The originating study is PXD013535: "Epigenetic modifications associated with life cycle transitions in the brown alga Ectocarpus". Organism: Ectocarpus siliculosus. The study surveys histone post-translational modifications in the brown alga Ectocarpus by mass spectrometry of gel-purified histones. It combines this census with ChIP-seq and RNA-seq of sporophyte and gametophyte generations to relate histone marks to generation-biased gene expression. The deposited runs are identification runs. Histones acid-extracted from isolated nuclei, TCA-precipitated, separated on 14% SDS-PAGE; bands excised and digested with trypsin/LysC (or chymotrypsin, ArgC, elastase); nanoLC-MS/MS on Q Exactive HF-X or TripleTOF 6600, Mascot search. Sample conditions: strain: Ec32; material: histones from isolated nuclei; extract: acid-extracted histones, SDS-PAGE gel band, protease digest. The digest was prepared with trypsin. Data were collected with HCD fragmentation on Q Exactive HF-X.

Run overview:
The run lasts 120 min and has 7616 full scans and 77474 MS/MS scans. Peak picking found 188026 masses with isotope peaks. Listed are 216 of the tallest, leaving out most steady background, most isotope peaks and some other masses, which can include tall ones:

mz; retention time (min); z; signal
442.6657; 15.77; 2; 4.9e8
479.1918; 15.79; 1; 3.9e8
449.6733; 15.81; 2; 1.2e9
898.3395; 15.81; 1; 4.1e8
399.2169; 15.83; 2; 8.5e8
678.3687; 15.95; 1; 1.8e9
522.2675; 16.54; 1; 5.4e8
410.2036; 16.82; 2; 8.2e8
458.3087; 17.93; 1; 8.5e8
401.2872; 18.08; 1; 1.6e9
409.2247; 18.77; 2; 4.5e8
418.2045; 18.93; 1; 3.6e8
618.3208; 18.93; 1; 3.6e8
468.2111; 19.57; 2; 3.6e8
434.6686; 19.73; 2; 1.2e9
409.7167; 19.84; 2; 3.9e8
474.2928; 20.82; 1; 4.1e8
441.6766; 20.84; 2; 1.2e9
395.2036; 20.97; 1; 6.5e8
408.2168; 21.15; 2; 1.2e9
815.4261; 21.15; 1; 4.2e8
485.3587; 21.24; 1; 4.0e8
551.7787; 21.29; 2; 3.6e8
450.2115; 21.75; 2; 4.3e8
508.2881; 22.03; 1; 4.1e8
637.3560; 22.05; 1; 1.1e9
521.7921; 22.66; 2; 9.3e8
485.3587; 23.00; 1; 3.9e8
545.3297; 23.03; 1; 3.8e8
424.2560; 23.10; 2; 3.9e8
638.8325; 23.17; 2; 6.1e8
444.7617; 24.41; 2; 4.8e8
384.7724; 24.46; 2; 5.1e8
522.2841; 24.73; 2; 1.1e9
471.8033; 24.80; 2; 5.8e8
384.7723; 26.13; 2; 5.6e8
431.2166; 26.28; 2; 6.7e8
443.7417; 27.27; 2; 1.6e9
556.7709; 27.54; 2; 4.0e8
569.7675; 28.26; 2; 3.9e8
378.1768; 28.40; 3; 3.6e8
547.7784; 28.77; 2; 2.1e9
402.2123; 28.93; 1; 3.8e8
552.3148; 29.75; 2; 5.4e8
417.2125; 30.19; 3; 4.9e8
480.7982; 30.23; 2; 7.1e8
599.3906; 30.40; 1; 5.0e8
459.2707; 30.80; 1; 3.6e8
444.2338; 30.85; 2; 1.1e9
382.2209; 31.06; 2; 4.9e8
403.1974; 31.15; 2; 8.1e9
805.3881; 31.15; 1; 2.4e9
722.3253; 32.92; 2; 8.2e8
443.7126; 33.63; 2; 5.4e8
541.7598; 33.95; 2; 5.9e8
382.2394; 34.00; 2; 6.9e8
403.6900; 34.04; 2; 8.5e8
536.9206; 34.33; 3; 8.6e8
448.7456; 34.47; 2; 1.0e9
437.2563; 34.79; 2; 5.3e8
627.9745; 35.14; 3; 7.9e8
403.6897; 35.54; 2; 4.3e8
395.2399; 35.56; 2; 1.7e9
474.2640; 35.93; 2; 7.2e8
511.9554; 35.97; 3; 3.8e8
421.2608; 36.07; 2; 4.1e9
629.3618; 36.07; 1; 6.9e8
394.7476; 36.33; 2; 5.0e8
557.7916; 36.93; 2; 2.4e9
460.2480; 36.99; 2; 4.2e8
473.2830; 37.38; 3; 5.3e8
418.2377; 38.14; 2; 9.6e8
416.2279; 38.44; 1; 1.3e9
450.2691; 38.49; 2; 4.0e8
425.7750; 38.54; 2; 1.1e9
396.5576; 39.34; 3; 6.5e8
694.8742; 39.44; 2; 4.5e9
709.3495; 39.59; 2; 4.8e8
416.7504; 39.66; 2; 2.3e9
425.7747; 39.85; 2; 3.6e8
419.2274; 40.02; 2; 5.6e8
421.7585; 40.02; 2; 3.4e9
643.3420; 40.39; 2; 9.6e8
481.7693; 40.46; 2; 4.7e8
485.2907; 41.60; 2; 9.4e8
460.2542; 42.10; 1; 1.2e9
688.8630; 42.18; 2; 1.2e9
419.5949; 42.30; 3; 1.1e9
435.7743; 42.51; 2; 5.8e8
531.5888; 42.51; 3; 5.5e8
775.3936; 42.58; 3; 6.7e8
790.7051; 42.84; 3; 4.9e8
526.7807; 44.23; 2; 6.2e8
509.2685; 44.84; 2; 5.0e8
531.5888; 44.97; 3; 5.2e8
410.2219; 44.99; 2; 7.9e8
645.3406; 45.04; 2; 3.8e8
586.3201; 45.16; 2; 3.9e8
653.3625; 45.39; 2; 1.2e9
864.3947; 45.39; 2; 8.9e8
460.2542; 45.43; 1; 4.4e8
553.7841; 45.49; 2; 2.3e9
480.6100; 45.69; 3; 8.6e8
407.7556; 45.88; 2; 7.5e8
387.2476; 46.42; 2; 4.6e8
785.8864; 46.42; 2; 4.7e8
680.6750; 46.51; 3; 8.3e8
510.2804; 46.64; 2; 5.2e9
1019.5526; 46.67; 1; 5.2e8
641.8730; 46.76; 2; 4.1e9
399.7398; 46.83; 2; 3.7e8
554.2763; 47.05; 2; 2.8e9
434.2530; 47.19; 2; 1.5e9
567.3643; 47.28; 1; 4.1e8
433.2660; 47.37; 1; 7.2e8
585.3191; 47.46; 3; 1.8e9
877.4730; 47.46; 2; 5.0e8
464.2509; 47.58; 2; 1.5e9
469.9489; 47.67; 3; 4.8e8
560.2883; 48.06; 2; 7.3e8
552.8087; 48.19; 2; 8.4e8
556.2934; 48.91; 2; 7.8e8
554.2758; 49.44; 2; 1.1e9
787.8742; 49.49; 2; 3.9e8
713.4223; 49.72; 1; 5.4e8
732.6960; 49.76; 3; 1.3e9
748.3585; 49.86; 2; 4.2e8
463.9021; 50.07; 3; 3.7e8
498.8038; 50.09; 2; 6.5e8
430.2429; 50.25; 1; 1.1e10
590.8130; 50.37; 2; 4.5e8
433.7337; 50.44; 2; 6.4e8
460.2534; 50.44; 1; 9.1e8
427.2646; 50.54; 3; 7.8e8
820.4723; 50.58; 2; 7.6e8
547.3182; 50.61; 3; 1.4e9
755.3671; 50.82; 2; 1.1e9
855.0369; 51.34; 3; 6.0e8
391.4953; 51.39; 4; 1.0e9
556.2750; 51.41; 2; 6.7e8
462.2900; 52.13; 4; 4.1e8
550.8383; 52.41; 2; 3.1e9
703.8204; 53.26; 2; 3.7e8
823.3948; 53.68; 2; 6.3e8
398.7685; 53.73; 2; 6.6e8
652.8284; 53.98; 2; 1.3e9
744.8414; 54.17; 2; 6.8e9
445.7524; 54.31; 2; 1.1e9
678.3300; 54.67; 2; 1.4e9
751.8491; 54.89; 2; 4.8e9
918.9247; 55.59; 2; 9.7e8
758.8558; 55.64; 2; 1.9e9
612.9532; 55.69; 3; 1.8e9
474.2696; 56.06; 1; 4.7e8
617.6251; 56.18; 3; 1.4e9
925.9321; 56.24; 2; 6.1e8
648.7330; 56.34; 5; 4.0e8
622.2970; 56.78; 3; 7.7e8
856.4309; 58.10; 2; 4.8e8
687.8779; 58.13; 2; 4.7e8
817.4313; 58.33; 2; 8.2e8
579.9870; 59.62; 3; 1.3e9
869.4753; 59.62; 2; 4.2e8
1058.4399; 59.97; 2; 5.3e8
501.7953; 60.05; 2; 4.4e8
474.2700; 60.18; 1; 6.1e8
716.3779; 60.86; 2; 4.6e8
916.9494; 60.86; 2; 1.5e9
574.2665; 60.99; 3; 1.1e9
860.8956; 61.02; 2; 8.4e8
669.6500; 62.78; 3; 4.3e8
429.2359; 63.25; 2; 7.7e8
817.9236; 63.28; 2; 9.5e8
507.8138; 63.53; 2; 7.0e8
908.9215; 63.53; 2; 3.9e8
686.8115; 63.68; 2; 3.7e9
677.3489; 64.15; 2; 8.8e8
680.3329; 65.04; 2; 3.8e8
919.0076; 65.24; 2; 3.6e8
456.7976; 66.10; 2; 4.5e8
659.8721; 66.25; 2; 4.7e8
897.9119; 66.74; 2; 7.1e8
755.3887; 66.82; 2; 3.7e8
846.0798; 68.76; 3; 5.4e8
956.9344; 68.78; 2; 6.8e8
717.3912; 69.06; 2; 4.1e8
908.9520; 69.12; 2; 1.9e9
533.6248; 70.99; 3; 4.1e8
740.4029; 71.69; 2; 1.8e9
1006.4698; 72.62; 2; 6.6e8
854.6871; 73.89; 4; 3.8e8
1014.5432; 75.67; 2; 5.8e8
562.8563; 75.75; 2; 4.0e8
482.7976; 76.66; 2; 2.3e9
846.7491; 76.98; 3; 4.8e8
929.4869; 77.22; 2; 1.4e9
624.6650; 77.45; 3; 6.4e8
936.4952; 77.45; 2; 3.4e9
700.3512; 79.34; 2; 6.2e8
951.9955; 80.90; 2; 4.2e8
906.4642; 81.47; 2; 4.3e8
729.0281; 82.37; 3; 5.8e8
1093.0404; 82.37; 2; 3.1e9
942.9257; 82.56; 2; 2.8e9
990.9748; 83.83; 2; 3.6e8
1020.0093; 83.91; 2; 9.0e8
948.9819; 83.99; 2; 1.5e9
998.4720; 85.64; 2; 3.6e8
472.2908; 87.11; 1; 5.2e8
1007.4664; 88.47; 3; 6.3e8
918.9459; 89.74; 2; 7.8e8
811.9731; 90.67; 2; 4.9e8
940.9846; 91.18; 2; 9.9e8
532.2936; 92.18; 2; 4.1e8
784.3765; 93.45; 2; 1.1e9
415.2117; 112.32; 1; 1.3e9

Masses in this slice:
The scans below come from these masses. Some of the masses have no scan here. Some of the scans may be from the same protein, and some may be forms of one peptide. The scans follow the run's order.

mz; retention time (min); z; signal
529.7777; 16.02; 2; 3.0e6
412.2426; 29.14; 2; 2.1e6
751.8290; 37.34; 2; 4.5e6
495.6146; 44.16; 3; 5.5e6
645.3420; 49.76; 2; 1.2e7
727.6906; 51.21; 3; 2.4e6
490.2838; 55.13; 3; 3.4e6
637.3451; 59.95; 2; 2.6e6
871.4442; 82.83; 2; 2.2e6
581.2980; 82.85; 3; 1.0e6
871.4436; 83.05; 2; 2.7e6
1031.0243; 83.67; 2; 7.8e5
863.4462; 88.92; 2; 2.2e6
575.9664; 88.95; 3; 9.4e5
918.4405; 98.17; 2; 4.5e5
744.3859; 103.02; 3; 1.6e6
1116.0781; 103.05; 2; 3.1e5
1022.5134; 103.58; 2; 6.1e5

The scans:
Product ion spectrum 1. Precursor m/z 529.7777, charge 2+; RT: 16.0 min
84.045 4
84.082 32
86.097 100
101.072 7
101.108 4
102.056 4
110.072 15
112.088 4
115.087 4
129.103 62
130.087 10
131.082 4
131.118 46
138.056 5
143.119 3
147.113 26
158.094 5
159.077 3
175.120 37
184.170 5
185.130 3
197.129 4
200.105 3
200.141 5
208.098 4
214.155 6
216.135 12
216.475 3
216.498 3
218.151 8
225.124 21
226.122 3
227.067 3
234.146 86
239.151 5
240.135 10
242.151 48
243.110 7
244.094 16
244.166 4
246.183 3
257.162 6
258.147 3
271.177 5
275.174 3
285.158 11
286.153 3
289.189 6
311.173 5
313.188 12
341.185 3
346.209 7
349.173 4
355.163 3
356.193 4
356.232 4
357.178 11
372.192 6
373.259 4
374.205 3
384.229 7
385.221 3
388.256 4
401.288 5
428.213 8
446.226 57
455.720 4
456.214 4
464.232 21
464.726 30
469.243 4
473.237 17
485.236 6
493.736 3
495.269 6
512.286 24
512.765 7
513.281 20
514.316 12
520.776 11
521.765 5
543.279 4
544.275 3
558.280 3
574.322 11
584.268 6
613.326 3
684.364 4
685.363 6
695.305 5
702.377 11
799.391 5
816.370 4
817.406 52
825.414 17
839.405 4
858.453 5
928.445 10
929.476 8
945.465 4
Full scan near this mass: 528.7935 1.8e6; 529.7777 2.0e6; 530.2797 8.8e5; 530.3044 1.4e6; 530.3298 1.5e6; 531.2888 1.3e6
Explained peaks: 84.045: immonium Q-NH3, 84.082: immonium K-NH3, 86.097: immonium L/I, 101.072: immonium Q, 101.108: immonium K, 129.103: y1-H2O, 130.087: y1-NH3, 147.113: y1, 214.155: a2, 216.135: y2-H2O, 225.124: b2-NH3, 234.146: y2, 242.151: b2, 244.094: QD internal, 257.162: QK internal, 341.185: KPD internal, 349.173: y3, 357.178: b3, 372.192: DQK internal, 428.213: y4-H2O, 446.226: y4, 464.232: y8-H2O^2, 464.726: y8-NH3^2, 469.243: DQKP internal, 473.237: y8^2, 485.236: b4, 520.776: p-H2O^2, 574.322: y5, 613.326: b5, 684.364: y6-H2O, 702.377: y6, 799.391: y7-H2O, 817.406: y7, 825.414: b7, 928.445: y8-NH3, 945.465: y8
Candidate sequences:
1. LQDQKPDSK (99%)
From: Oxoglutarate/malate translocator (Esi_0206_0009, D8LI74)

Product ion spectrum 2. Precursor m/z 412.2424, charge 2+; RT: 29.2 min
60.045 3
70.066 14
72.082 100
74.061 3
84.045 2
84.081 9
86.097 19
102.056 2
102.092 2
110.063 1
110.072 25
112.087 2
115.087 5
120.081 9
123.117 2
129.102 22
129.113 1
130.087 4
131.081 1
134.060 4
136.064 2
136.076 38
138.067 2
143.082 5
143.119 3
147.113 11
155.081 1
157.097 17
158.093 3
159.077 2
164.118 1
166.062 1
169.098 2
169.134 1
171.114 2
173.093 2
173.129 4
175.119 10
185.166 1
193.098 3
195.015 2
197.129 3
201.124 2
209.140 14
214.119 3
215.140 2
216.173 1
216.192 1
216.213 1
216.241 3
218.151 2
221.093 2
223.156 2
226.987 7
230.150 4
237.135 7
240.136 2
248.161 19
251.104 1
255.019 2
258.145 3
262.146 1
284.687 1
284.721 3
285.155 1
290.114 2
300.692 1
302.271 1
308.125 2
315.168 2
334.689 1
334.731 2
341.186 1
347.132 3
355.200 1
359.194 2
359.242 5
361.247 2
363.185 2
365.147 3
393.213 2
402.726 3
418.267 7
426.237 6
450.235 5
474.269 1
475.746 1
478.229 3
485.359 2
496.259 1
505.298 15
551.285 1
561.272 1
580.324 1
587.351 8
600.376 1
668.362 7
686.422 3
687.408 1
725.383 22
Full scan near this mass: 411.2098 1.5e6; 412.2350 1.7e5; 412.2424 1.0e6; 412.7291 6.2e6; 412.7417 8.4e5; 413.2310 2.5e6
Explained peaks: 72.082: immonium V, 86.097: immonium L/I, 110.072: immonium H, 112.087: immonium R-NH3, 129.113: immonium R, 158.093: y1-NH3, 175.119: y1, 209.140: a2, 237.135: b2, 359.242: y3, 474.269: y4, 587.351: y5, 686.422: y6
Candidate sequences:
1. HVIDALR (99%)
From: Oxoglutarate/malate translocator (Esi_0206_0009, D8LI74)

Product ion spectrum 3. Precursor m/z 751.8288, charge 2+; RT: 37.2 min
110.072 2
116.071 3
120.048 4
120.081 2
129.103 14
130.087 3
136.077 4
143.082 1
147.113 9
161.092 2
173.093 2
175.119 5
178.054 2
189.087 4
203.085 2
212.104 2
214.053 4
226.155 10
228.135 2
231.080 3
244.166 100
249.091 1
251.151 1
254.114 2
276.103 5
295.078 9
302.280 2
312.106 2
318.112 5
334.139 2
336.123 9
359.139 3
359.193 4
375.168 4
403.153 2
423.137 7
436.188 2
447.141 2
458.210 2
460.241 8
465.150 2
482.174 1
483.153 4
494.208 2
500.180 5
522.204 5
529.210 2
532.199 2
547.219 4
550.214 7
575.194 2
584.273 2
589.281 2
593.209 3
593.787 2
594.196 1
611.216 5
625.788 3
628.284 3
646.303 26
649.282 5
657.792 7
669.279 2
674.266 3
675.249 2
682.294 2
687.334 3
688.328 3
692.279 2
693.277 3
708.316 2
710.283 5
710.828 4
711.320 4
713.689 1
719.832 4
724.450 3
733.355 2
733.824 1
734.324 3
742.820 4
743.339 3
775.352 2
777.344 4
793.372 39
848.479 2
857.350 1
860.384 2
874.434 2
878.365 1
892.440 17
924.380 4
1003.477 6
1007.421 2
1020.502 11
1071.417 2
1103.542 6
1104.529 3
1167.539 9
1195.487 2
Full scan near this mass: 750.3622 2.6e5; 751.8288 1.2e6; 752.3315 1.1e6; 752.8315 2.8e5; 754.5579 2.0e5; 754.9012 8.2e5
Explained peaks: 120.081: immonium F, 129.103: y1-H2O, 130.087: y1-NH3, 147.113: y1, 161.092: a2, 189.087: b2, 226.155: y2-H2O, 228.135: QV internal, 231.080: TM[Oxidation]-H2O internal, 244.166: y2, 249.091: TM[Oxidation] internal, 276.103: M[Oxidation]Q internal, 295.078: M[Oxidation]M[Oxidation] internal, 318.112: b3-H2O, 334.139: FGE internal, 336.123: b3, 359.193: y3, 375.168: M[Oxidation]QV internal, 423.137: M[Oxidation]M[Oxidation]Q internal, 460.241: y4, 465.150: b4-H2O, 483.153: b4, 522.204: M[Oxidation]M[Oxidation]QV internal, 547.219: b5-CH4SO, 584.273: y10^2, 589.281: y5, 593.209: b5-H2O, 594.196: b5-NH3, 611.216: b5, 625.788: y11-CH4SO^2, 628.284: y6-H2O, 646.303: y6, 649.282: y11-NH3^2, 657.792: y11^2, 682.294: a6, 692.279: b6-H2O, 708.316: y12^2, 710.283: b6, 719.832: p-CH4SO^2, 742.820: p-H2O^2, 775.352: y7-H2O, 793.372: y7, 857.350: b7, 874.434: y8-H2O, 892.440: y8, 1003.477: y9-NH3, 1020.502: y9, 1103.542: y10-CH4SO, 1167.539: y10, 1195.487: b11-CH4SO
Candidate sequences:
1. STM[Oxidation]M[Oxidation]QVFGETDPK (99%)
From: Oxoglutarate/malate translocator (Esi_0206_0009, D8LI74)

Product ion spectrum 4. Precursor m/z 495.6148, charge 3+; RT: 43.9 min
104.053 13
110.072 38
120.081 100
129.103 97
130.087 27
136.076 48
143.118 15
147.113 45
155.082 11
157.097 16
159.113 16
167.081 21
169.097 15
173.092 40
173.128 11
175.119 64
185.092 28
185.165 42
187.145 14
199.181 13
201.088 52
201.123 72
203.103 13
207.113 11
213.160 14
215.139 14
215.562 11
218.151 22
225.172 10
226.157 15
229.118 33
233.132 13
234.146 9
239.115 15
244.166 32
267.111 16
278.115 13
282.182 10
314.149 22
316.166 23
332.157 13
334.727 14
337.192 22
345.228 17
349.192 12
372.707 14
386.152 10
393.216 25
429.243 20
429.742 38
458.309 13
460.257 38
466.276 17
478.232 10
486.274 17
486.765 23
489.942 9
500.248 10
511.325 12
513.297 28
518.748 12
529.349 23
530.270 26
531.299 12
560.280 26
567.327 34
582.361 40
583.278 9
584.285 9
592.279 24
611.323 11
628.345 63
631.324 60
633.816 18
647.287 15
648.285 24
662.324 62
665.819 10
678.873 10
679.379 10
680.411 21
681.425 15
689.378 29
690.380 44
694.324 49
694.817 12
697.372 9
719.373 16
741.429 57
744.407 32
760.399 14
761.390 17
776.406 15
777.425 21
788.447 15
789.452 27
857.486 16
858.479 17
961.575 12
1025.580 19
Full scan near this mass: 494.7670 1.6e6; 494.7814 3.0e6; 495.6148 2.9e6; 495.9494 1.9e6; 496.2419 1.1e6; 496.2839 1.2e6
Explained peaks: 104.053: immonium M, 110.072: immonium H, 120.081: immonium F, 129.103: y1-H2O, 130.087: y1-NH3, 147.113: y1, 157.097: b3^2, 226.157: b2, 282.182: PAL internal, 316.166: y5^2, 372.707: y6^2, 386.152: THM[Oxidation] internal, 393.216: y3, 429.243: y7^2, 460.257: b4, 466.276: y4-CH4SO, 489.942: p-NH3^3, 500.248: PSFPA internal, 513.297: y9^2, 530.270: y4, 567.327: y5-CH4SO, 611.323: b6-NH3, 628.345: b6, 631.324: y5, 678.873: y12^2, 679.379: y12^2 iso1, 680.411: y6-CH4SO, 741.429: b7, 744.407: y6, 857.486: y7, 1025.580: y9
Candidate sequences:
1. KPSFPALLTHM[Oxidation]VK (99%)
From: Oxoglutarate/malate translocator (Esi_0206_0009, D8LI74)

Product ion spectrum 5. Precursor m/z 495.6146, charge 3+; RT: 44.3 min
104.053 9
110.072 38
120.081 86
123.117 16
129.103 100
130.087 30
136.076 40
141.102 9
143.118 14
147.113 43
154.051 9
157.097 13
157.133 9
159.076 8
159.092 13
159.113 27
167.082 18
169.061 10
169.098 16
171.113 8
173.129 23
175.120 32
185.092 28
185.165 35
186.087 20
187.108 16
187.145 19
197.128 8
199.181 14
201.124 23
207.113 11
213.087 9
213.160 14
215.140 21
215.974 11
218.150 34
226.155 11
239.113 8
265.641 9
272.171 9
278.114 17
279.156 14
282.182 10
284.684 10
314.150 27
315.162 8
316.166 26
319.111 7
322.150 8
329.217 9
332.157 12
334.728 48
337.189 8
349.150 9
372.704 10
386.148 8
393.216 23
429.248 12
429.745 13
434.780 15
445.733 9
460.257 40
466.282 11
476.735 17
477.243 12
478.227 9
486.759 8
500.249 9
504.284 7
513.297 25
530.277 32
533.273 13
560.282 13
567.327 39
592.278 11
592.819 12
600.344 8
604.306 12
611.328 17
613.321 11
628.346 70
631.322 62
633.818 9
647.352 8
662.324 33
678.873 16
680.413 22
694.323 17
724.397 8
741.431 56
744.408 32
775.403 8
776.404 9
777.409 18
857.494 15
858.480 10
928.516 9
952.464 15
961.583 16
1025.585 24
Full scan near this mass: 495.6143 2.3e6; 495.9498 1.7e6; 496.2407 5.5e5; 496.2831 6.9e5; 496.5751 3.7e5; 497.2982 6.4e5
Same precursor as scan 4 and at about the same time. Shared peaks include scan 4's y5^2, y6, y6^2, y7, y7^2, y9, y9^2 and y12^2.
Explained peaks: 104.053: immonium M, 110.072: immonium H, 120.081: immonium F, 129.103: y1-H2O, 130.087: y1-NH3, 147.113: y1, 157.097: b3^2, 226.155: b2, 265.641: y4^2, 279.156: b5^2, 282.182: PAL internal, 316.166: y5^2, 329.217: y3-CH4SO, 372.704: y6^2, 386.148: THM[Oxidation] internal, 393.216: y3, 429.248: y7^2, 460.257: b4, 500.249: PSFPA internal, 504.284: y9-H2O^2, 513.297: y9^2, 530.277: y4, 567.327: y5-CH4SO, 611.328: b6-NH3, 613.321: y5-H2O, 628.346: b6, 631.322: y5, 678.873: y12^2, 680.413: y6-CH4SO, 724.397: b7-NH3, 741.431: b7, 744.408: y6, 857.494: y7, 928.516: y8, 961.583: y9-CH4SO, 1025.585: y9
Candidate sequences:
1. KPSFPALLTHM[Oxidation]VK (99%)
From: Oxoglutarate/malate translocator (Esi_0206_0009, D8LI74)

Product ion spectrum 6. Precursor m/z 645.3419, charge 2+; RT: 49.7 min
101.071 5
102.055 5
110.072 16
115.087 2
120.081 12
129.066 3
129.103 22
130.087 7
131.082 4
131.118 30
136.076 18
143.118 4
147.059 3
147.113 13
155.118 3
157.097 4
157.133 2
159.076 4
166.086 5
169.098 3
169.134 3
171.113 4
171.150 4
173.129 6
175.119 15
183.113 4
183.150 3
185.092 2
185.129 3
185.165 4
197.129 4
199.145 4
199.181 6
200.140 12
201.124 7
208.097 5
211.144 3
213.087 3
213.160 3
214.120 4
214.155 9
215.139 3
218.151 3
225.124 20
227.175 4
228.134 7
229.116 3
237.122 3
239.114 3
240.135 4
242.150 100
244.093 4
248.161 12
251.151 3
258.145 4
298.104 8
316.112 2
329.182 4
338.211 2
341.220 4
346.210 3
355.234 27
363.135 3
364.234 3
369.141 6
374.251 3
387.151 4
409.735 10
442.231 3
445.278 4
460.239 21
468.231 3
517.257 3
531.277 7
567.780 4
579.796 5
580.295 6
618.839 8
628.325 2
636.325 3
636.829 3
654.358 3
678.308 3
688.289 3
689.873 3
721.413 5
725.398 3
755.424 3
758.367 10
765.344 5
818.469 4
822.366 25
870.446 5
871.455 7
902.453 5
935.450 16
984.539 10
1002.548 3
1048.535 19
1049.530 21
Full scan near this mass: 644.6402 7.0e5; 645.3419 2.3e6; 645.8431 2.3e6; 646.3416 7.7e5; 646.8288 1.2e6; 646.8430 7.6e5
Explained peaks: 101.071: immonium Q, 129.103: y1-H2O, 130.087: y1-NH3, 143.118: LG-CO internal, 147.113: y1, 169.098: AP internal, 171.113: LG internal, 185.092: PD-CO internal, 199.181: LL-CO internal, 213.087: PD internal, 214.155: a2, 225.124: b2-NH3, 227.175: LL internal, 240.135: LGS-H2O internal, 242.150: b2, 248.161: y2, 258.145: LGS internal, 338.211: b3-NH3, 355.234: b3, 363.135: GSM[Oxidation]A internal, 442.231: y4-H2O, 460.239: y4, 468.231: y9^2, 531.277: y5, 579.796: y11-H2O^2, 580.295: y11-H2O^2 iso1, 636.829: p-NH3^2, 678.308: y6, 758.367: y8-CH4SO, 765.344: y7, 822.366: y8, 871.455: y9-CH4SO, 935.450: y9, 984.539: y10-CH4SO, 1048.535: y10
Candidate sequences:
1. IQLLGSM[Oxidation]APDTK (99%)
From: Oxoglutarate/malate translocator (Esi_0206_0009, D8LI74)
Probably mixed in: IQFGGDEVVQAK/2 at m/z 645.84, with 218.151: y2, 346.210: y3, 445.278: y4, 902.453: y9, 1049.530: y10

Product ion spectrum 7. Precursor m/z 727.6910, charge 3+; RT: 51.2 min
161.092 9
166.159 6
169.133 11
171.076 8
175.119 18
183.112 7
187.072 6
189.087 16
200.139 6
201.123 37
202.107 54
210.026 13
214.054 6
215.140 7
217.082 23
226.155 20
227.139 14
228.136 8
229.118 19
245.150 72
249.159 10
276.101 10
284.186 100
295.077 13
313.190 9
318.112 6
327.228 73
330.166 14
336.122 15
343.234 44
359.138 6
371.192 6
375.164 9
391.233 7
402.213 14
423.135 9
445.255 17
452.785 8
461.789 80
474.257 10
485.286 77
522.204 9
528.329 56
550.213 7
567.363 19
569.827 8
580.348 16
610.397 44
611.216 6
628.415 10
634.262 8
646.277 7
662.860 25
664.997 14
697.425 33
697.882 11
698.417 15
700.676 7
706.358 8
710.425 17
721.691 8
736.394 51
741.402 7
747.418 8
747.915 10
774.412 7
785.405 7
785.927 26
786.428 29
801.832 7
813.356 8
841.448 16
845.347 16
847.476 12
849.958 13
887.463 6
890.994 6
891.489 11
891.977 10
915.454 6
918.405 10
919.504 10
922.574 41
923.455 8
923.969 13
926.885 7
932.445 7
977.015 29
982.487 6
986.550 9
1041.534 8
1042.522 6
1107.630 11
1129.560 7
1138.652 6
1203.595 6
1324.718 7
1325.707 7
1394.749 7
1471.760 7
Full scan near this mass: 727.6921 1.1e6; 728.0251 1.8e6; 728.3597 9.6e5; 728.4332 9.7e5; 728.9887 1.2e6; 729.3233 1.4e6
Relative to scan 3, this peptide measures about 678.41 Da heavier. Recurring here: scan 3's b2, b3 and b5. Moved by the same mass: scan 3's y2 to 922.574 (y9 here), y4 to 1138.652 (y11 here), y6 to 1324.718 (y13 here).
Explained peaks: 161.092: a2, 171.076: b2-H2O, 189.087: b2, 313.190: PKS internal, 318.112: b3-H2O, 336.122: b3, 343.234: y3, 423.135: M[Oxidation]M[Oxidation]Q internal, 452.785: y9-H2O^2, 461.789: y9^2, 522.204: M[Oxidation]M[Oxidation]QV internal, 569.827: y11^2, 580.348: PKSPGL internal, 610.397: y6, 611.216: b5, 662.860: y13^2, 664.997: y18^3, 697.425: y7, 706.358: p-CH4SO^3, 721.691: p-H2O^3, 736.394: y14^2, 785.927: y15^2, 786.428: y15^2 iso1, 841.448: y16-NH3^2, 849.958: y16^2, 922.574: y9, 1138.652: y11, 1324.718: y13
Candidate sequences:
1. STM[Oxidation]M[Oxidation]QVFGETDPKSPGLPVK (99%)
From: Oxoglutarate/malate translocator (Esi_0206_0009, D8LI74)

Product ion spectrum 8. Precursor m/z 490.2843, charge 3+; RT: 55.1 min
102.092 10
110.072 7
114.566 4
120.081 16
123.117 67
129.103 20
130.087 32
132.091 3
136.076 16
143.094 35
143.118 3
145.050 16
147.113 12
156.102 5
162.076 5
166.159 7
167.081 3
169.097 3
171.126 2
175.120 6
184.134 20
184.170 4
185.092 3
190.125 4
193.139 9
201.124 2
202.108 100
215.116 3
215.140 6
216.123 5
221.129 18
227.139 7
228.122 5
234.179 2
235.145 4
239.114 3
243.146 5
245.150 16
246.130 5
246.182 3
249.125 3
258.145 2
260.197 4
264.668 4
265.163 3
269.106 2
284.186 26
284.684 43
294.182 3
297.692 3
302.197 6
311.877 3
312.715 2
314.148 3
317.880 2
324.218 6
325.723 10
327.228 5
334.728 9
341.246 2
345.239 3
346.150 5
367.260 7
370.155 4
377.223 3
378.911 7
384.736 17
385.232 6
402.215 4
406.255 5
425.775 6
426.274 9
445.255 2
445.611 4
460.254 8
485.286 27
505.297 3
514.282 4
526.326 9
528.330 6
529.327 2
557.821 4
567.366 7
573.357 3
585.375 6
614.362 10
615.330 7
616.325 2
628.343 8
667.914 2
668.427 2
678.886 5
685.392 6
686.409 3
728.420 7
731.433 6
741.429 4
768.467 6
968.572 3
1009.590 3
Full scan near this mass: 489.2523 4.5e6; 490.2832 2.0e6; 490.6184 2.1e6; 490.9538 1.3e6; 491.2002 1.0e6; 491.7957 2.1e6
Against scan 5, the neutral mass is about 15.99 Da lighter. The peaks in common include scan 5's b4, b6, b7 and y1. Shifted by that mass: scan 5's y3 to 377.223, y4 to 514.282, y5 to 615.330, y6 to 728.420, y9 to 1009.590.
Explained peaks: 110.072: immonium H, 120.081: immonium F, 129.103: y1-H2O, 130.087: y1-NH3, 147.113: y1, 246.182: y2, 377.223: y3, 460.254: b4, 505.297: y9^2, 514.282: y4, 615.330: y5, 628.343: b6, 728.420: y6, 741.429: b7, 1009.590: y9
Candidate sequences:
1. KPSFPALLTHMVK (90%)
From: Oxoglutarate/malate translocator (Esi_0206_0009, D8LI74)

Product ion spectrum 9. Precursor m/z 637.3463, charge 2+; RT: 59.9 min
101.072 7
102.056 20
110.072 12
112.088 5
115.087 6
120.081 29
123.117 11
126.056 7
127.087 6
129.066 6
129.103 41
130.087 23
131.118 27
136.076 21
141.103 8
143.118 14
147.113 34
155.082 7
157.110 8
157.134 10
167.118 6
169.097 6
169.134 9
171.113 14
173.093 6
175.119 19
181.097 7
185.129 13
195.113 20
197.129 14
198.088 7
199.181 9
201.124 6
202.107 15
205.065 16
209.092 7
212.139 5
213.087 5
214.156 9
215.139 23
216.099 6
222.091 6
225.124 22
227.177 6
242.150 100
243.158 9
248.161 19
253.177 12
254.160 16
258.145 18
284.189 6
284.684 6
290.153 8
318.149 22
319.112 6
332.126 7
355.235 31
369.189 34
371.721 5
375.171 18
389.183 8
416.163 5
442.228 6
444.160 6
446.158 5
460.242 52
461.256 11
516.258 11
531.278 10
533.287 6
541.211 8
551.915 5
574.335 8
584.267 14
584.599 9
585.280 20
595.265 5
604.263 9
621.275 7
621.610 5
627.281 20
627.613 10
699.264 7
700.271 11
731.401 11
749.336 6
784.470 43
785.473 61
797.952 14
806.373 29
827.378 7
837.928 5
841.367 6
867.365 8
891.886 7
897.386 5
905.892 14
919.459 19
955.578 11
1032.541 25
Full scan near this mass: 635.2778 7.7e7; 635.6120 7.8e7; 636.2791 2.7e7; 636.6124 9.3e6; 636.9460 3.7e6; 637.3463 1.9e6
Relative to scan 6, the neutral mass is about 15.99 Da lighter. Recurring here: scan 6's b2, b3, y1, y2, y4 and y5. Shifted by that mass: that scan's y8 to 806.373, y9 to 919.459, y10 to 1032.541.
Explained peaks: 101.072: immonium Q, 129.103: y1-H2O, 130.087: y1-NH3, 147.113: y1, 214.156: a2, 225.124: b2-NH3, 242.150: b2, 248.161: y2, 258.145: LGS internal, 355.235: b3, 389.183: LGSM internal, 442.228: y4-H2O, 460.242: y4, 531.278: y5, 806.373: y8, 919.459: y9, 1032.541: y10
Candidate sequences:
1. IQLLGSMAPDTK (99%)
From: Oxoglutarate/malate translocator (Esi_0206_0009, D8LI74)

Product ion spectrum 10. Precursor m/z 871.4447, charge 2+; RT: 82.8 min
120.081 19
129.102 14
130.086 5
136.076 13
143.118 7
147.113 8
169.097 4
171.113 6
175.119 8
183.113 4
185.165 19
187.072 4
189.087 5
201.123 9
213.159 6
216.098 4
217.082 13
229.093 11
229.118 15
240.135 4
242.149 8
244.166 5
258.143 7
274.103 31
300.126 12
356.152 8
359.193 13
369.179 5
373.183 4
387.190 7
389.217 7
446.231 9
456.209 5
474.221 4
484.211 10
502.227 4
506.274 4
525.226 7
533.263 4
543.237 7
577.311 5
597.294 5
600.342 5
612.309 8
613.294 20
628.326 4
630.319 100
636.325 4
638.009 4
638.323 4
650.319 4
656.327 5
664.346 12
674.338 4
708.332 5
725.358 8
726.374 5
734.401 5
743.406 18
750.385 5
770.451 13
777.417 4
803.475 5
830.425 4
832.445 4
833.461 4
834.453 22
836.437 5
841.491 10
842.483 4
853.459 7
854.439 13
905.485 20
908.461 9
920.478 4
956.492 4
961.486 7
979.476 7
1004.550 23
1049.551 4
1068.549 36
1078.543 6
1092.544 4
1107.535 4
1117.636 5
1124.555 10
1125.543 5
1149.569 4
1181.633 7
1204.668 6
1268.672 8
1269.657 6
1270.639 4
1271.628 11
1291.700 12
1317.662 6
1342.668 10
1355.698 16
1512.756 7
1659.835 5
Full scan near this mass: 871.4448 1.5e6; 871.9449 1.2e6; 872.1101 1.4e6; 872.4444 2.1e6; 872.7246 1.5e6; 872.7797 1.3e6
Explained peaks: 136.076: immonium Y, 175.119: y1, 189.087: a2, 217.082: b2, 240.135: GIS-H2O internal, 242.149: AGL internal, 258.143: GIS internal, 274.103: b3, 359.193: a4, 369.179: b4-H2O, 387.190: b4, 456.209: b5-H2O, 474.221: b5, 506.274: y4, 543.237: b6-H2O, 577.311: y5, 600.342: y6-CH4SO, 656.327: b7-H2O, 664.346: y6, 674.338: b7, 726.374: y14-NH3^2, 770.451: y8-CH4SO, 777.417: y7, 834.453: y8, 841.491: y9-CH4SO, 905.485: y9, 1004.550: y10-CH4SO, 1068.549: y10, 1078.543: b11, 1117.636: y11-CH4SO, 1181.633: y11, 1204.668: y12-CH4SO, 1268.672: y12, 1291.700: y13-CH4SO, 1355.698: y13
Candidate sequences:
1. SEGISSIYAGLSAAIM[Oxidation]R (99%)
From: Oxoglutarate/malate translocator (Esi_0206_0009, D8LI74)
Probably mixed in: IESNANGIGVFGLAFYENNTDKLK/3 at m/z 872.11, with 147.113: y1, 1124.555: y9, 1271.628: y10, 1342.668: y11, 1659.835: y14

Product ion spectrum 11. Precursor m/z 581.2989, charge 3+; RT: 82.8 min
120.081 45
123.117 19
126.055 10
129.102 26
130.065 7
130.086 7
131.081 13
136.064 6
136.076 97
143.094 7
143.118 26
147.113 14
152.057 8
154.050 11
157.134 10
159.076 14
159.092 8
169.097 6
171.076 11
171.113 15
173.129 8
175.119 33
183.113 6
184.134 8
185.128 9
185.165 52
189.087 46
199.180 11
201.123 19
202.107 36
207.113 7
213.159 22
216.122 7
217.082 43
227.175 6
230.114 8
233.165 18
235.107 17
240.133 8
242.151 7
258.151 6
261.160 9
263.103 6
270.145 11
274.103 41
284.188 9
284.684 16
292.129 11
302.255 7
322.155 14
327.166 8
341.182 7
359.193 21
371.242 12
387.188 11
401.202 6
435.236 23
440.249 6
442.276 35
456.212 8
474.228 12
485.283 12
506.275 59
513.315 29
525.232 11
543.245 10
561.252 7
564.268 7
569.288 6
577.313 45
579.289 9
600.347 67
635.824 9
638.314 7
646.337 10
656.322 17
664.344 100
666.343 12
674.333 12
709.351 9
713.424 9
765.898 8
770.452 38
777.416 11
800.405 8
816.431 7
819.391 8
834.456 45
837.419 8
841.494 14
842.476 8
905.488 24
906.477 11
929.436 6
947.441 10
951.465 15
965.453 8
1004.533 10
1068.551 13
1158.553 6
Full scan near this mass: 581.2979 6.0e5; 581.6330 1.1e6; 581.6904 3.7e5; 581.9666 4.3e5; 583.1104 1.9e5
Same neutral mass as scan 10, in a different charge state and at about the same time. Recurring here: that scan's b7, y1, y4, y5, y6, y8, y9 and y10.
Explained peaks: 131.081: SA-CO internal, 136.076: immonium Y, 143.118: GI-CO internal, 157.134: AI-CO internal, 159.076: SA internal, 171.113: GI internal, 173.129: IS-CO internal, 175.119: y1, 183.113: IS-H2O internal, 185.128: AI internal, 189.087: a2, 201.123: IS internal, 207.113: YA-CO internal, 217.082: b2, 230.114: SAA internal, 235.107: YA internal, 242.151: AGL internal, 274.103: b3, 292.129: YAG internal, 322.155: y2, 359.193: a4, 371.242: y3-CH4SO, 387.188: b4, 435.236: y3, 442.276: y4-CH4SO, 456.212: b5-H2O, 506.275: y4, 513.315: y5-CH4SO, 543.245: b6-H2O, 561.252: b6, 577.313: y5, 600.347: y6-CH4SO, 646.337: y6-H2O, 656.322: b7-H2O, 664.344: y6, 674.333: b7, 770.452: y8-CH4SO, 816.431: y8-H2O, 819.391: b8-H2O, 834.456: y8, 841.494: y9-CH4SO, 905.488: y9, 947.441: b10-H2O, 965.453: b10, 1068.551: y10
Candidate sequences:
1. SEGISSIYAGLSAAIM[Oxidation]R (99%)
From: Oxoglutarate/malate translocator (Esi_0206_0009, D8LI74)

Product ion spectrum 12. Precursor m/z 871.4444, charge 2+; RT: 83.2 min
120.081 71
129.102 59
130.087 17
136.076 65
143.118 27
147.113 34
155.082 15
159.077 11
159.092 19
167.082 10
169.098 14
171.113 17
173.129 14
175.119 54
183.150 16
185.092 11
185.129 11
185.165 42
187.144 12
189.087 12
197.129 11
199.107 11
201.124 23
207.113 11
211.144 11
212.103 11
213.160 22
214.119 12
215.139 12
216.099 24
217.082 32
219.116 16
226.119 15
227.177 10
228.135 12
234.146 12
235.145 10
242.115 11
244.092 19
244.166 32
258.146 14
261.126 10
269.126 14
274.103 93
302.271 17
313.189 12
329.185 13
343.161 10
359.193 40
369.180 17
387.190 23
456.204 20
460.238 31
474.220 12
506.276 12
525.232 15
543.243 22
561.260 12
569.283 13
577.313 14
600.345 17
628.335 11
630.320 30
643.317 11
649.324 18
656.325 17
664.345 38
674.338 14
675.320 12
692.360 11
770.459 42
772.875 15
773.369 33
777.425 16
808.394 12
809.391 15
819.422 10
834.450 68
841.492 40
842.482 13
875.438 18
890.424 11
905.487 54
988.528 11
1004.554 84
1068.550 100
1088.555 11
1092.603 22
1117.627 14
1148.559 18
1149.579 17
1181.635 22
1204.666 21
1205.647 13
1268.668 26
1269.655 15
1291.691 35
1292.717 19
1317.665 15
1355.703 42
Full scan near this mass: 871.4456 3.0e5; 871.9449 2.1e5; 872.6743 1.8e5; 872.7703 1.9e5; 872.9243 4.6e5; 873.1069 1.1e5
The same precursor as scan 10 and at about the same time. Shared peaks include that scan's y6, y7, y8, y9, y10, y11, y12 and y13.
Explained peaks: 136.076: immonium Y, 175.119: y1, 189.087: a2, 217.082: b2, 258.146: GIS internal, 274.103: b3, 359.193: a4, 369.180: b4-H2O, 387.190: b4, 456.204: b5-H2O, 474.220: b5, 506.276: y4, 543.243: b6-H2O, 577.313: y5, 600.345: y6-CH4SO, 656.325: b7-H2O, 664.345: y6, 674.338: b7, 777.425: y7, 834.450: y8, 841.492: y9-CH4SO, 890.424: b9-H2O, 905.487: y9, 1004.554: y10-CH4SO, 1068.550: y10, 1181.635: y11, 1204.666: y12-CH4SO, 1268.668: y12, 1355.703: y13
Candidate sequences:
1. SEGISSIYAGLSAAIM[Oxidation]R (99%)
From: Oxoglutarate/malate translocator (Esi_0206_0009, D8LI74)

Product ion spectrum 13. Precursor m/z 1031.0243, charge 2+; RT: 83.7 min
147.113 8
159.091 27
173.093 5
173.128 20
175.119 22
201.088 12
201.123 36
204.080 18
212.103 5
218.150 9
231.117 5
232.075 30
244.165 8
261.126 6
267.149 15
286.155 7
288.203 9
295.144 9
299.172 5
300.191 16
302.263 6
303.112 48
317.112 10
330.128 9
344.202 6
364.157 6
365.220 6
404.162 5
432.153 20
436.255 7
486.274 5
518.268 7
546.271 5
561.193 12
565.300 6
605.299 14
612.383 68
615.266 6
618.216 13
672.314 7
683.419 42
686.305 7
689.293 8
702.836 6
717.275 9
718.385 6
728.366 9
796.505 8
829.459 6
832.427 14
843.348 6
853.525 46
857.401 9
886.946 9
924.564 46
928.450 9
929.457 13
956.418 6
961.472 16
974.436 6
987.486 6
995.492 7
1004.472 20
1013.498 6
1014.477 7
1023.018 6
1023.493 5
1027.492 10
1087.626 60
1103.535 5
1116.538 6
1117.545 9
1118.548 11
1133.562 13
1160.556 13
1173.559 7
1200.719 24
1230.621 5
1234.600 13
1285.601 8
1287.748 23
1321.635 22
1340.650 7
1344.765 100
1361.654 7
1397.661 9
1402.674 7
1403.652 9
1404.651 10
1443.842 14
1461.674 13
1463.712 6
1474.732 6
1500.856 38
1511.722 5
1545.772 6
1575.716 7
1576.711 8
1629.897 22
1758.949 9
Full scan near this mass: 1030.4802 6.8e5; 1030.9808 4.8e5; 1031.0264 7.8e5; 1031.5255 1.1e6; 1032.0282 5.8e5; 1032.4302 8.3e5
Explained peaks: 173.093: AE-CO internal, 175.119: y1, 201.088: AE internal, 204.080: a2, 212.103: PN internal, 232.075: b2, 288.203: y2, 303.112: b3, 330.128: AEE internal, 404.162: a4, 432.153: b4, 561.193: b5, 612.383: y5, 618.216: b6, 683.419: y6, 796.505: y7, 853.525: y8, 924.564: y9, 956.418: b10-H2O, 974.436: b10, 1087.626: y10, 1200.719: y11, 1287.748: y12, 1344.765: y13, 1443.842: y14, 1500.856: y15, 1629.897: y16, 1758.949: y17
Candidate sequences:
1. C[Carbamidomethyl]AAEEGVGSLYAGLAPNILR (99%)
From: Oxoglutarate/malate translocator (Esi_0206_0009, D8LI74)
Probably mixed in: TVVWNGPM[Oxidation]GVFEYEAFAK/2 at m/z 1030.99, with 147.113: y1, 201.123: b2, 218.150: y2, 300.191: b3, 365.220: y3, 436.255: y4, 486.274: b4, 565.300: y5, 728.366: y6, 857.401: y7, 1004.472: y8, 1103.535: y9, 1160.556: y10, 1404.651: y12, 1461.674: y13, 1575.716: y14

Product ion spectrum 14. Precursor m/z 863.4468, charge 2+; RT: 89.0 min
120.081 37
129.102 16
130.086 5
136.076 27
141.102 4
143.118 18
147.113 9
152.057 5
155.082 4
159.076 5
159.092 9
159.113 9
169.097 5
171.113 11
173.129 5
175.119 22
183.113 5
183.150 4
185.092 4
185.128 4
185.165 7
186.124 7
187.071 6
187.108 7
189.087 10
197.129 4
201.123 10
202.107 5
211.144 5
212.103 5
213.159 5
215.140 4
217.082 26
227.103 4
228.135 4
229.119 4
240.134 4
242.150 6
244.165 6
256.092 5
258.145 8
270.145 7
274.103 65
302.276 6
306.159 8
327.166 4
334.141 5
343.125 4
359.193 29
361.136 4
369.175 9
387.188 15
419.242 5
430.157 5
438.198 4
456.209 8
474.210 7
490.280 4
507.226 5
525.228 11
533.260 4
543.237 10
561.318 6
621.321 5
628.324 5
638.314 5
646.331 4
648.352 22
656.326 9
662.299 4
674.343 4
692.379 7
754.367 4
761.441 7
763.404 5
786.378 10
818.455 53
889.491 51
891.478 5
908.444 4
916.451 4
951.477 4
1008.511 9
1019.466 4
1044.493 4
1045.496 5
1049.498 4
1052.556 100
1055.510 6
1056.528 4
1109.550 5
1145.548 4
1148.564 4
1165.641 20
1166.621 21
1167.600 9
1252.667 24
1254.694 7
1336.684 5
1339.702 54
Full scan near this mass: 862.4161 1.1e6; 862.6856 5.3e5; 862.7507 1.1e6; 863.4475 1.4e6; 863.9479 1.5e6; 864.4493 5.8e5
Compared with scan 12, the neutral mass is about 16.00 Da lighter. The peaks in common include that scan's b2, b3, b4 and y1. Shifted by that mass: that scan's y4 to 490.280, y5 to 561.318, y6 to 648.352, y7 to 761.441, y8 to 818.455.
Explained peaks: 136.076: immonium Y, 143.118: GI-CO internal, 159.076: SA internal, 171.113: GI internal, 173.129: IS-CO internal, 175.119: y1, 183.113: IS-H2O internal, 185.128: AI internal, 187.071: EG internal, 189.087: a2, 201.123: IS internal, 217.082: b2, 240.134: GIS-H2O internal, 242.150: AGL internal, 256.092: b3-H2O, 258.145: GIS internal, 274.103: b3, 306.159: y2, 359.193: a4, 369.175: b4-H2O, 387.188: b4, 419.242: y3, 456.209: b5-H2O, 490.280: y4, 543.237: b6-H2O, 561.318: y5, 648.352: y6, 656.326: b7-H2O, 761.441: y7, 818.455: y8, 889.491: y9, 908.444: b9, 1052.556: y10, 1165.641: y11, 1252.667: y12, 1339.702: y13
Candidate sequences:
1. SEGISSIYAGLSAAIMR (99%)
From: Oxoglutarate/malate translocator (Esi_0206_0009, D8LI74)

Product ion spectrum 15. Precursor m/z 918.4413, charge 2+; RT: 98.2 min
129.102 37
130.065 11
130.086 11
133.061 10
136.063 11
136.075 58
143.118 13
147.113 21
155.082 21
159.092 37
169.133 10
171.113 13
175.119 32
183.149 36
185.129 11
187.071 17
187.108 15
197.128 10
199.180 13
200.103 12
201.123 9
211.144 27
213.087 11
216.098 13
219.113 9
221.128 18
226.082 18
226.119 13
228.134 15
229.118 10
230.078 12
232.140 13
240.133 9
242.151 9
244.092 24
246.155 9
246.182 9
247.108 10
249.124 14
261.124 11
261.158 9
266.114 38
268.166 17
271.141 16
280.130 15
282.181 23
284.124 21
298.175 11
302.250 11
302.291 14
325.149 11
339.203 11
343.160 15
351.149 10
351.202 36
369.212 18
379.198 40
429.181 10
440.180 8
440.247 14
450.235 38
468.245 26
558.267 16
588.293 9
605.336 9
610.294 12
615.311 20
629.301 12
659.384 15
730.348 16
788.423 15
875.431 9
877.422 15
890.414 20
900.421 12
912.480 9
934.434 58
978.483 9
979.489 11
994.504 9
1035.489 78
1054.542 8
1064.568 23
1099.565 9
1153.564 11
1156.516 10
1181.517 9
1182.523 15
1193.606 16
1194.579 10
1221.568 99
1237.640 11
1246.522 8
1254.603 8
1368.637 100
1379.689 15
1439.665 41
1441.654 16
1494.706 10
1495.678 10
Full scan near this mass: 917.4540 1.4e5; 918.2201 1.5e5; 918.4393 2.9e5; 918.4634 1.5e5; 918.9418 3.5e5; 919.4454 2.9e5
Explained peaks: 136.075: immonium Y, 155.082: GP internal, 159.092: immonium W, 175.119: y1, 183.149: PL-CO internal, 185.129: LA internal, 187.071: b2, 211.144: PL internal, 219.113: AF internal, 221.128: FT-CO internal, 232.140: y2, 249.124: FT internal, 266.114: b3-H2O, 268.166: GPL internal, 282.181: PLA internal, 284.124: b3, 339.203: GPLA internal, 379.198: b4-H2O, 440.247: a5, 450.235: b5-H2O, 468.245: b5, 558.267: y4, 615.311: b6, 629.301: y5, 730.348: y6, 877.422: y7, 934.434: y8, 1035.489: y9, 1221.568: y10, 1368.637: y11, 1439.665: y12
Candidate sequences:
1. EGPLAFWTGFTAYYGR (99%)
From: Oxoglutarate/malate translocator (Esi_0206_0009, D8LI74)

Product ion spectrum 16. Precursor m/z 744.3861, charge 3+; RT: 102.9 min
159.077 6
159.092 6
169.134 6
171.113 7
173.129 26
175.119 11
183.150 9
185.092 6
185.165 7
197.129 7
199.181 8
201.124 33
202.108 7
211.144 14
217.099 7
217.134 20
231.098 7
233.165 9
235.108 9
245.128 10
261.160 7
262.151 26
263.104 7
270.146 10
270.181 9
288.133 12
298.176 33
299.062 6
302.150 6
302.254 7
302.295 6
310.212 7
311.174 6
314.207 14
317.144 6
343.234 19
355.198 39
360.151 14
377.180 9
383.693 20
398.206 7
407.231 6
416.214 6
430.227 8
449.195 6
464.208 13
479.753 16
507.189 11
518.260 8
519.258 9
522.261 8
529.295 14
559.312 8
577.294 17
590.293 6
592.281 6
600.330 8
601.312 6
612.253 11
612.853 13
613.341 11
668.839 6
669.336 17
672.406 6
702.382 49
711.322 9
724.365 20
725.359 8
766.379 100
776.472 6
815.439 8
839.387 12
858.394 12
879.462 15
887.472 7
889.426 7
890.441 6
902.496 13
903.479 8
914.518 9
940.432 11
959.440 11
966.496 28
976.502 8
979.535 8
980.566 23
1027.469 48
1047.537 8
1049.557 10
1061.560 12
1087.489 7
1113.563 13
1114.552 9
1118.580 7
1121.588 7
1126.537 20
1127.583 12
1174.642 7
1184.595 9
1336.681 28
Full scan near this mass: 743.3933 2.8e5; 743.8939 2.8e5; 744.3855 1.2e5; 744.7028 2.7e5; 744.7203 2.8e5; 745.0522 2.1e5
Explained peaks: 173.129: a2, 201.124: b2, 270.146: b3-H2O, 298.176: SLP internal, 317.144: SSAA internal, 343.234: y3-CH4SO, 360.151: PFD internal, 377.180: AGFT internal, 383.693: y6^2, 407.231: y3, 430.227: b5, 507.189: PFDM[Oxidation] internal, 522.261: y4, 529.295: b6, 600.330: b7, 669.336: y5, 702.382: y6-CH4SO, 766.379: y6, 879.462: y7, 887.472: b10-H2O, 902.496: y8-CH4SO, 966.496: y8, 976.502: b11, 1047.537: b12, 1049.557: y9-CH4SO, 1113.563: y9, 1118.580: b13, 1184.595: y10
Candidate sequences:
1. LSSAAVAGFTAAAFSLPFDM[Oxidation]LK (99%)
From: Oxoglutarate/malate translocator (Esi_0206_0009, D8LI74)

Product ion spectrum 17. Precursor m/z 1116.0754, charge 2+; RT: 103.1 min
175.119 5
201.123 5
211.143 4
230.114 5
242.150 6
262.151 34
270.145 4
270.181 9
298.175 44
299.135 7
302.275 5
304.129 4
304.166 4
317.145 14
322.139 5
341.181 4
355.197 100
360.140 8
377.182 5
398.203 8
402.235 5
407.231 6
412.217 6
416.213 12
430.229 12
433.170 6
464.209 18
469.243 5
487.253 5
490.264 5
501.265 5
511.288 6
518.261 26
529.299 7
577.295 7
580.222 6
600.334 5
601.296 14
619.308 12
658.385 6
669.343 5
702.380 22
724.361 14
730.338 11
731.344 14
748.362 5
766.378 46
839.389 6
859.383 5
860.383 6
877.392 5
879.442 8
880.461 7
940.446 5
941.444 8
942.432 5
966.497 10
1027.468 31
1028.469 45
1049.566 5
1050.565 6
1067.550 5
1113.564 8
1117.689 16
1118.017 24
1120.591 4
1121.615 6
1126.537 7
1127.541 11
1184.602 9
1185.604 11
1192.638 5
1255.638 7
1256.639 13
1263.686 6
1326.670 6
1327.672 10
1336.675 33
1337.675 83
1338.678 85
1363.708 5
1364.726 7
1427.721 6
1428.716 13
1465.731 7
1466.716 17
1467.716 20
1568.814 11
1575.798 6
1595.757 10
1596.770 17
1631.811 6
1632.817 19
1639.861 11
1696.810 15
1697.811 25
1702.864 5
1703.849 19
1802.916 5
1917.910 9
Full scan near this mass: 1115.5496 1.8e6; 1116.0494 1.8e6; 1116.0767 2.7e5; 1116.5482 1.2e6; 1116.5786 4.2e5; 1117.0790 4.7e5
The same neutral mass as scan 16, at another charge and at about the same time. The peaks in common include that scan's b5, b6, b7, y3, y6, y8, y9 and y10.
Explained peaks: 201.123: b2, 270.145: b3-H2O, 341.181: b4-H2O, 402.235: a5, 407.231: y3, 412.217: b5-H2O, 430.229: b5, 511.288: b6-H2O, 529.299: b6, 600.334: b7, 702.380: y6-CH4SO, 748.362: y6-H2O, 766.378: y6, 966.497: y8, 1049.566: y9-CH4SO, 1050.565: y9-CH4SO iso1, 1113.564: y9, 1184.602: y10, 1185.604: y10 iso1, 1255.638: y11, 1326.670: y12, 1427.721: y13, 1631.811: y15, 1702.864: y16
Candidate sequences:
1. LSSAAVAGFTAAAFSLPFDM[Oxidation]LK (90%)
From: Oxoglutarate/malate translocator (Esi_0206_0009, D8LI74)

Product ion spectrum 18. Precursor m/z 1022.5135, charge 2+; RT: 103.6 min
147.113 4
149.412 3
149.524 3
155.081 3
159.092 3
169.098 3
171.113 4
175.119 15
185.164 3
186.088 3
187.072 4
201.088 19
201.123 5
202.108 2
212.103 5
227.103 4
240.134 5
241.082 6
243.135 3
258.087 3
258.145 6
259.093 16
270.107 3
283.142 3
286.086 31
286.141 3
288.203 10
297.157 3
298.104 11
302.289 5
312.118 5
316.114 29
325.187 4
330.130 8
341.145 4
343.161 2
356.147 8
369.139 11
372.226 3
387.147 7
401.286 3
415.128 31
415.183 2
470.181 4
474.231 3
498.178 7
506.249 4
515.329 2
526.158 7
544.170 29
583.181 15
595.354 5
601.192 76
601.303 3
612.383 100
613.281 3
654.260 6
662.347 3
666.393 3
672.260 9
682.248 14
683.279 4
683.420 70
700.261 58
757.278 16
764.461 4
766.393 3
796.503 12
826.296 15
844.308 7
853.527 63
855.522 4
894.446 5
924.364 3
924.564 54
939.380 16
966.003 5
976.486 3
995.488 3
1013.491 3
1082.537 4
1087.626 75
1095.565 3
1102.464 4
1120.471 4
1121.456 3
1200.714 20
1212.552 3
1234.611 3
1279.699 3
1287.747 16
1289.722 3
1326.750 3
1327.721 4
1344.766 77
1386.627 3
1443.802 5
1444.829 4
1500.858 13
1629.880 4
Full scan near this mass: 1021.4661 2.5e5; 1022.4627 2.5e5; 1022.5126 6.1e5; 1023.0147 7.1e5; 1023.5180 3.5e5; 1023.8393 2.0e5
Compared with scan 13, the neutral mass is about 17.02 Da lighter. The peaks in common include that scan's y7, y8, y9, y10, y11, y12, y13 and y15. Shifted by that mass: scan 13's b3 to 286.086, b4 to 415.128, b5 to 544.170, b6 to 601.192.
Explained peaks: 169.098: AP internal, 171.113: GL internal, 175.119: y1, 187.072: EG internal, 201.088: AE internal, 201.123: SL internal, 212.103: PN internal, 240.134: GSL-H2O internal, 241.082: EE-H2O internal, 258.087: a3, 258.145: GSL internal, 259.093: EE internal, 283.142: APN internal, 286.086: b3, 286.141: EGV internal, 288.203: y2, 298.104: EEG-H2O internal, 312.118: AEE-H2O internal, 316.114: EEG internal, 325.187: PNI internal, 330.130: AEE internal, 343.161: EGVG internal, 401.286: y3, 415.128: b4, 415.183: EEGV internal, 515.329: y4, 526.158: b5-H2O, 544.170: b5, 583.181: b6-H2O, 595.354: y5-NH3, 601.192: b6, 612.383: y5, 666.393: y6-NH3, 682.248: b7-H2O, 683.420: y6, 700.261: b7, 757.278: b8, 796.503: y7, 826.296: b9-H2O, 844.308: b9, 853.527: y8, 924.564: y9, 939.380: b10-H2O, 1087.626: y10, 1120.471: b11, 1200.714: y11, 1287.747: y12, 1326.750: y13-H2O, 1344.766: y13, 1500.858: y15
Candidate sequences:
1. C[Pyro-carbamidomethyl]AAEEGVGSLYAGLAPNILR (70%)
2. another sequence or form (30%)
From: Oxoglutarate/malate translocator (Esi_0206_0009, D8LI74), if the peptide is right

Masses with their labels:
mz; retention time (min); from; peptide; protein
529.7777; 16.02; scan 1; LQDQKPDSK; Oxoglutarate/malate translocator (D8LI74)
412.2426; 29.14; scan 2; HVIDALR; Oxoglutarate/malate translocator (D8LI74)
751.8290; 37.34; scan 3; STM[Oxidation]M[Oxidation]QVFGETDPK; Oxoglutarate/malate translocator (D8LI74)
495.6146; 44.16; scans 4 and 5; KPSFPALLTHM[Oxidation]VK; Oxoglutarate/malate translocator (D8LI74)
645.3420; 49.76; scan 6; IQLLGSM[Oxidation]APDTK; Oxoglutarate/malate translocator (D8LI74)
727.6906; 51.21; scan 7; STM[Oxidation]M[Oxidation]QVFGETDPKSPGLPVK; Oxoglutarate/malate translocator (D8LI74)
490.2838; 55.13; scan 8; KPSFPALLTHMVK; Oxoglutarate/malate translocator (D8LI74)
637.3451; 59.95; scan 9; IQLLGSMAPDTK; Oxoglutarate/malate translocator (D8LI74)
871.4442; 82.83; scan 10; SEGISSIYAGLSAAIM[Oxidation]R; Oxoglutarate/malate translocator (D8LI74)
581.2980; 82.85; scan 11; SEGISSIYAGLSAAIM[Oxidation]R; Oxoglutarate/malate translocator (D8LI74)
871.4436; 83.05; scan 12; SEGISSIYAGLSAAIM[Oxidation]R; Oxoglutarate/malate translocator (D8LI74)
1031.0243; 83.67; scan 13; C[Carbamidomethyl]AAEEGVGSLYAGLAPNILR; Oxoglutarate/malate translocator (D8LI74)
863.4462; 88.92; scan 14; SEGISSIYAGLSAAIMR; Oxoglutarate/malate translocator (D8LI74)
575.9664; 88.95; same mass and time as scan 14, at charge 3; SEGISSIYAGLSAAIMR; Oxoglutarate/malate translocator (D8LI74)
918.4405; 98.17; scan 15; EGPLAFWTGFTAYYGR; Oxoglutarate/malate translocator (D8LI74)
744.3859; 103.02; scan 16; LSSAAVAGFTAAAFSLPFDM[Oxidation]LK; Oxoglutarate/malate translocator (D8LI74)
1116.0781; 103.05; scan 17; LSSAAVAGFTAAAFSLPFDM[Oxidation]LK; Oxoglutarate/malate translocator (D8LI74)
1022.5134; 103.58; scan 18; C[Pyro-carbamidomethyl]AAEEGVGSLYAGLAPNILR (uncertain); Oxoglutarate/malate translocator (D8LI74), if the peptide is right

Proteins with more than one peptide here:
- Scans 1, 2, 3, 4, 5, 6, 7, 8, 9, 10, 11, 12, 13, 14, 15, 16 and 17: 10 peptides of Oxoglutarate/malate translocator (Esi_0206_0009, D8LI74). These scans cover residues 34-75, 149-155, 157-176, 193-234, 237-245 and 264-279 of its 305 residues. Scan 18 may belong here too.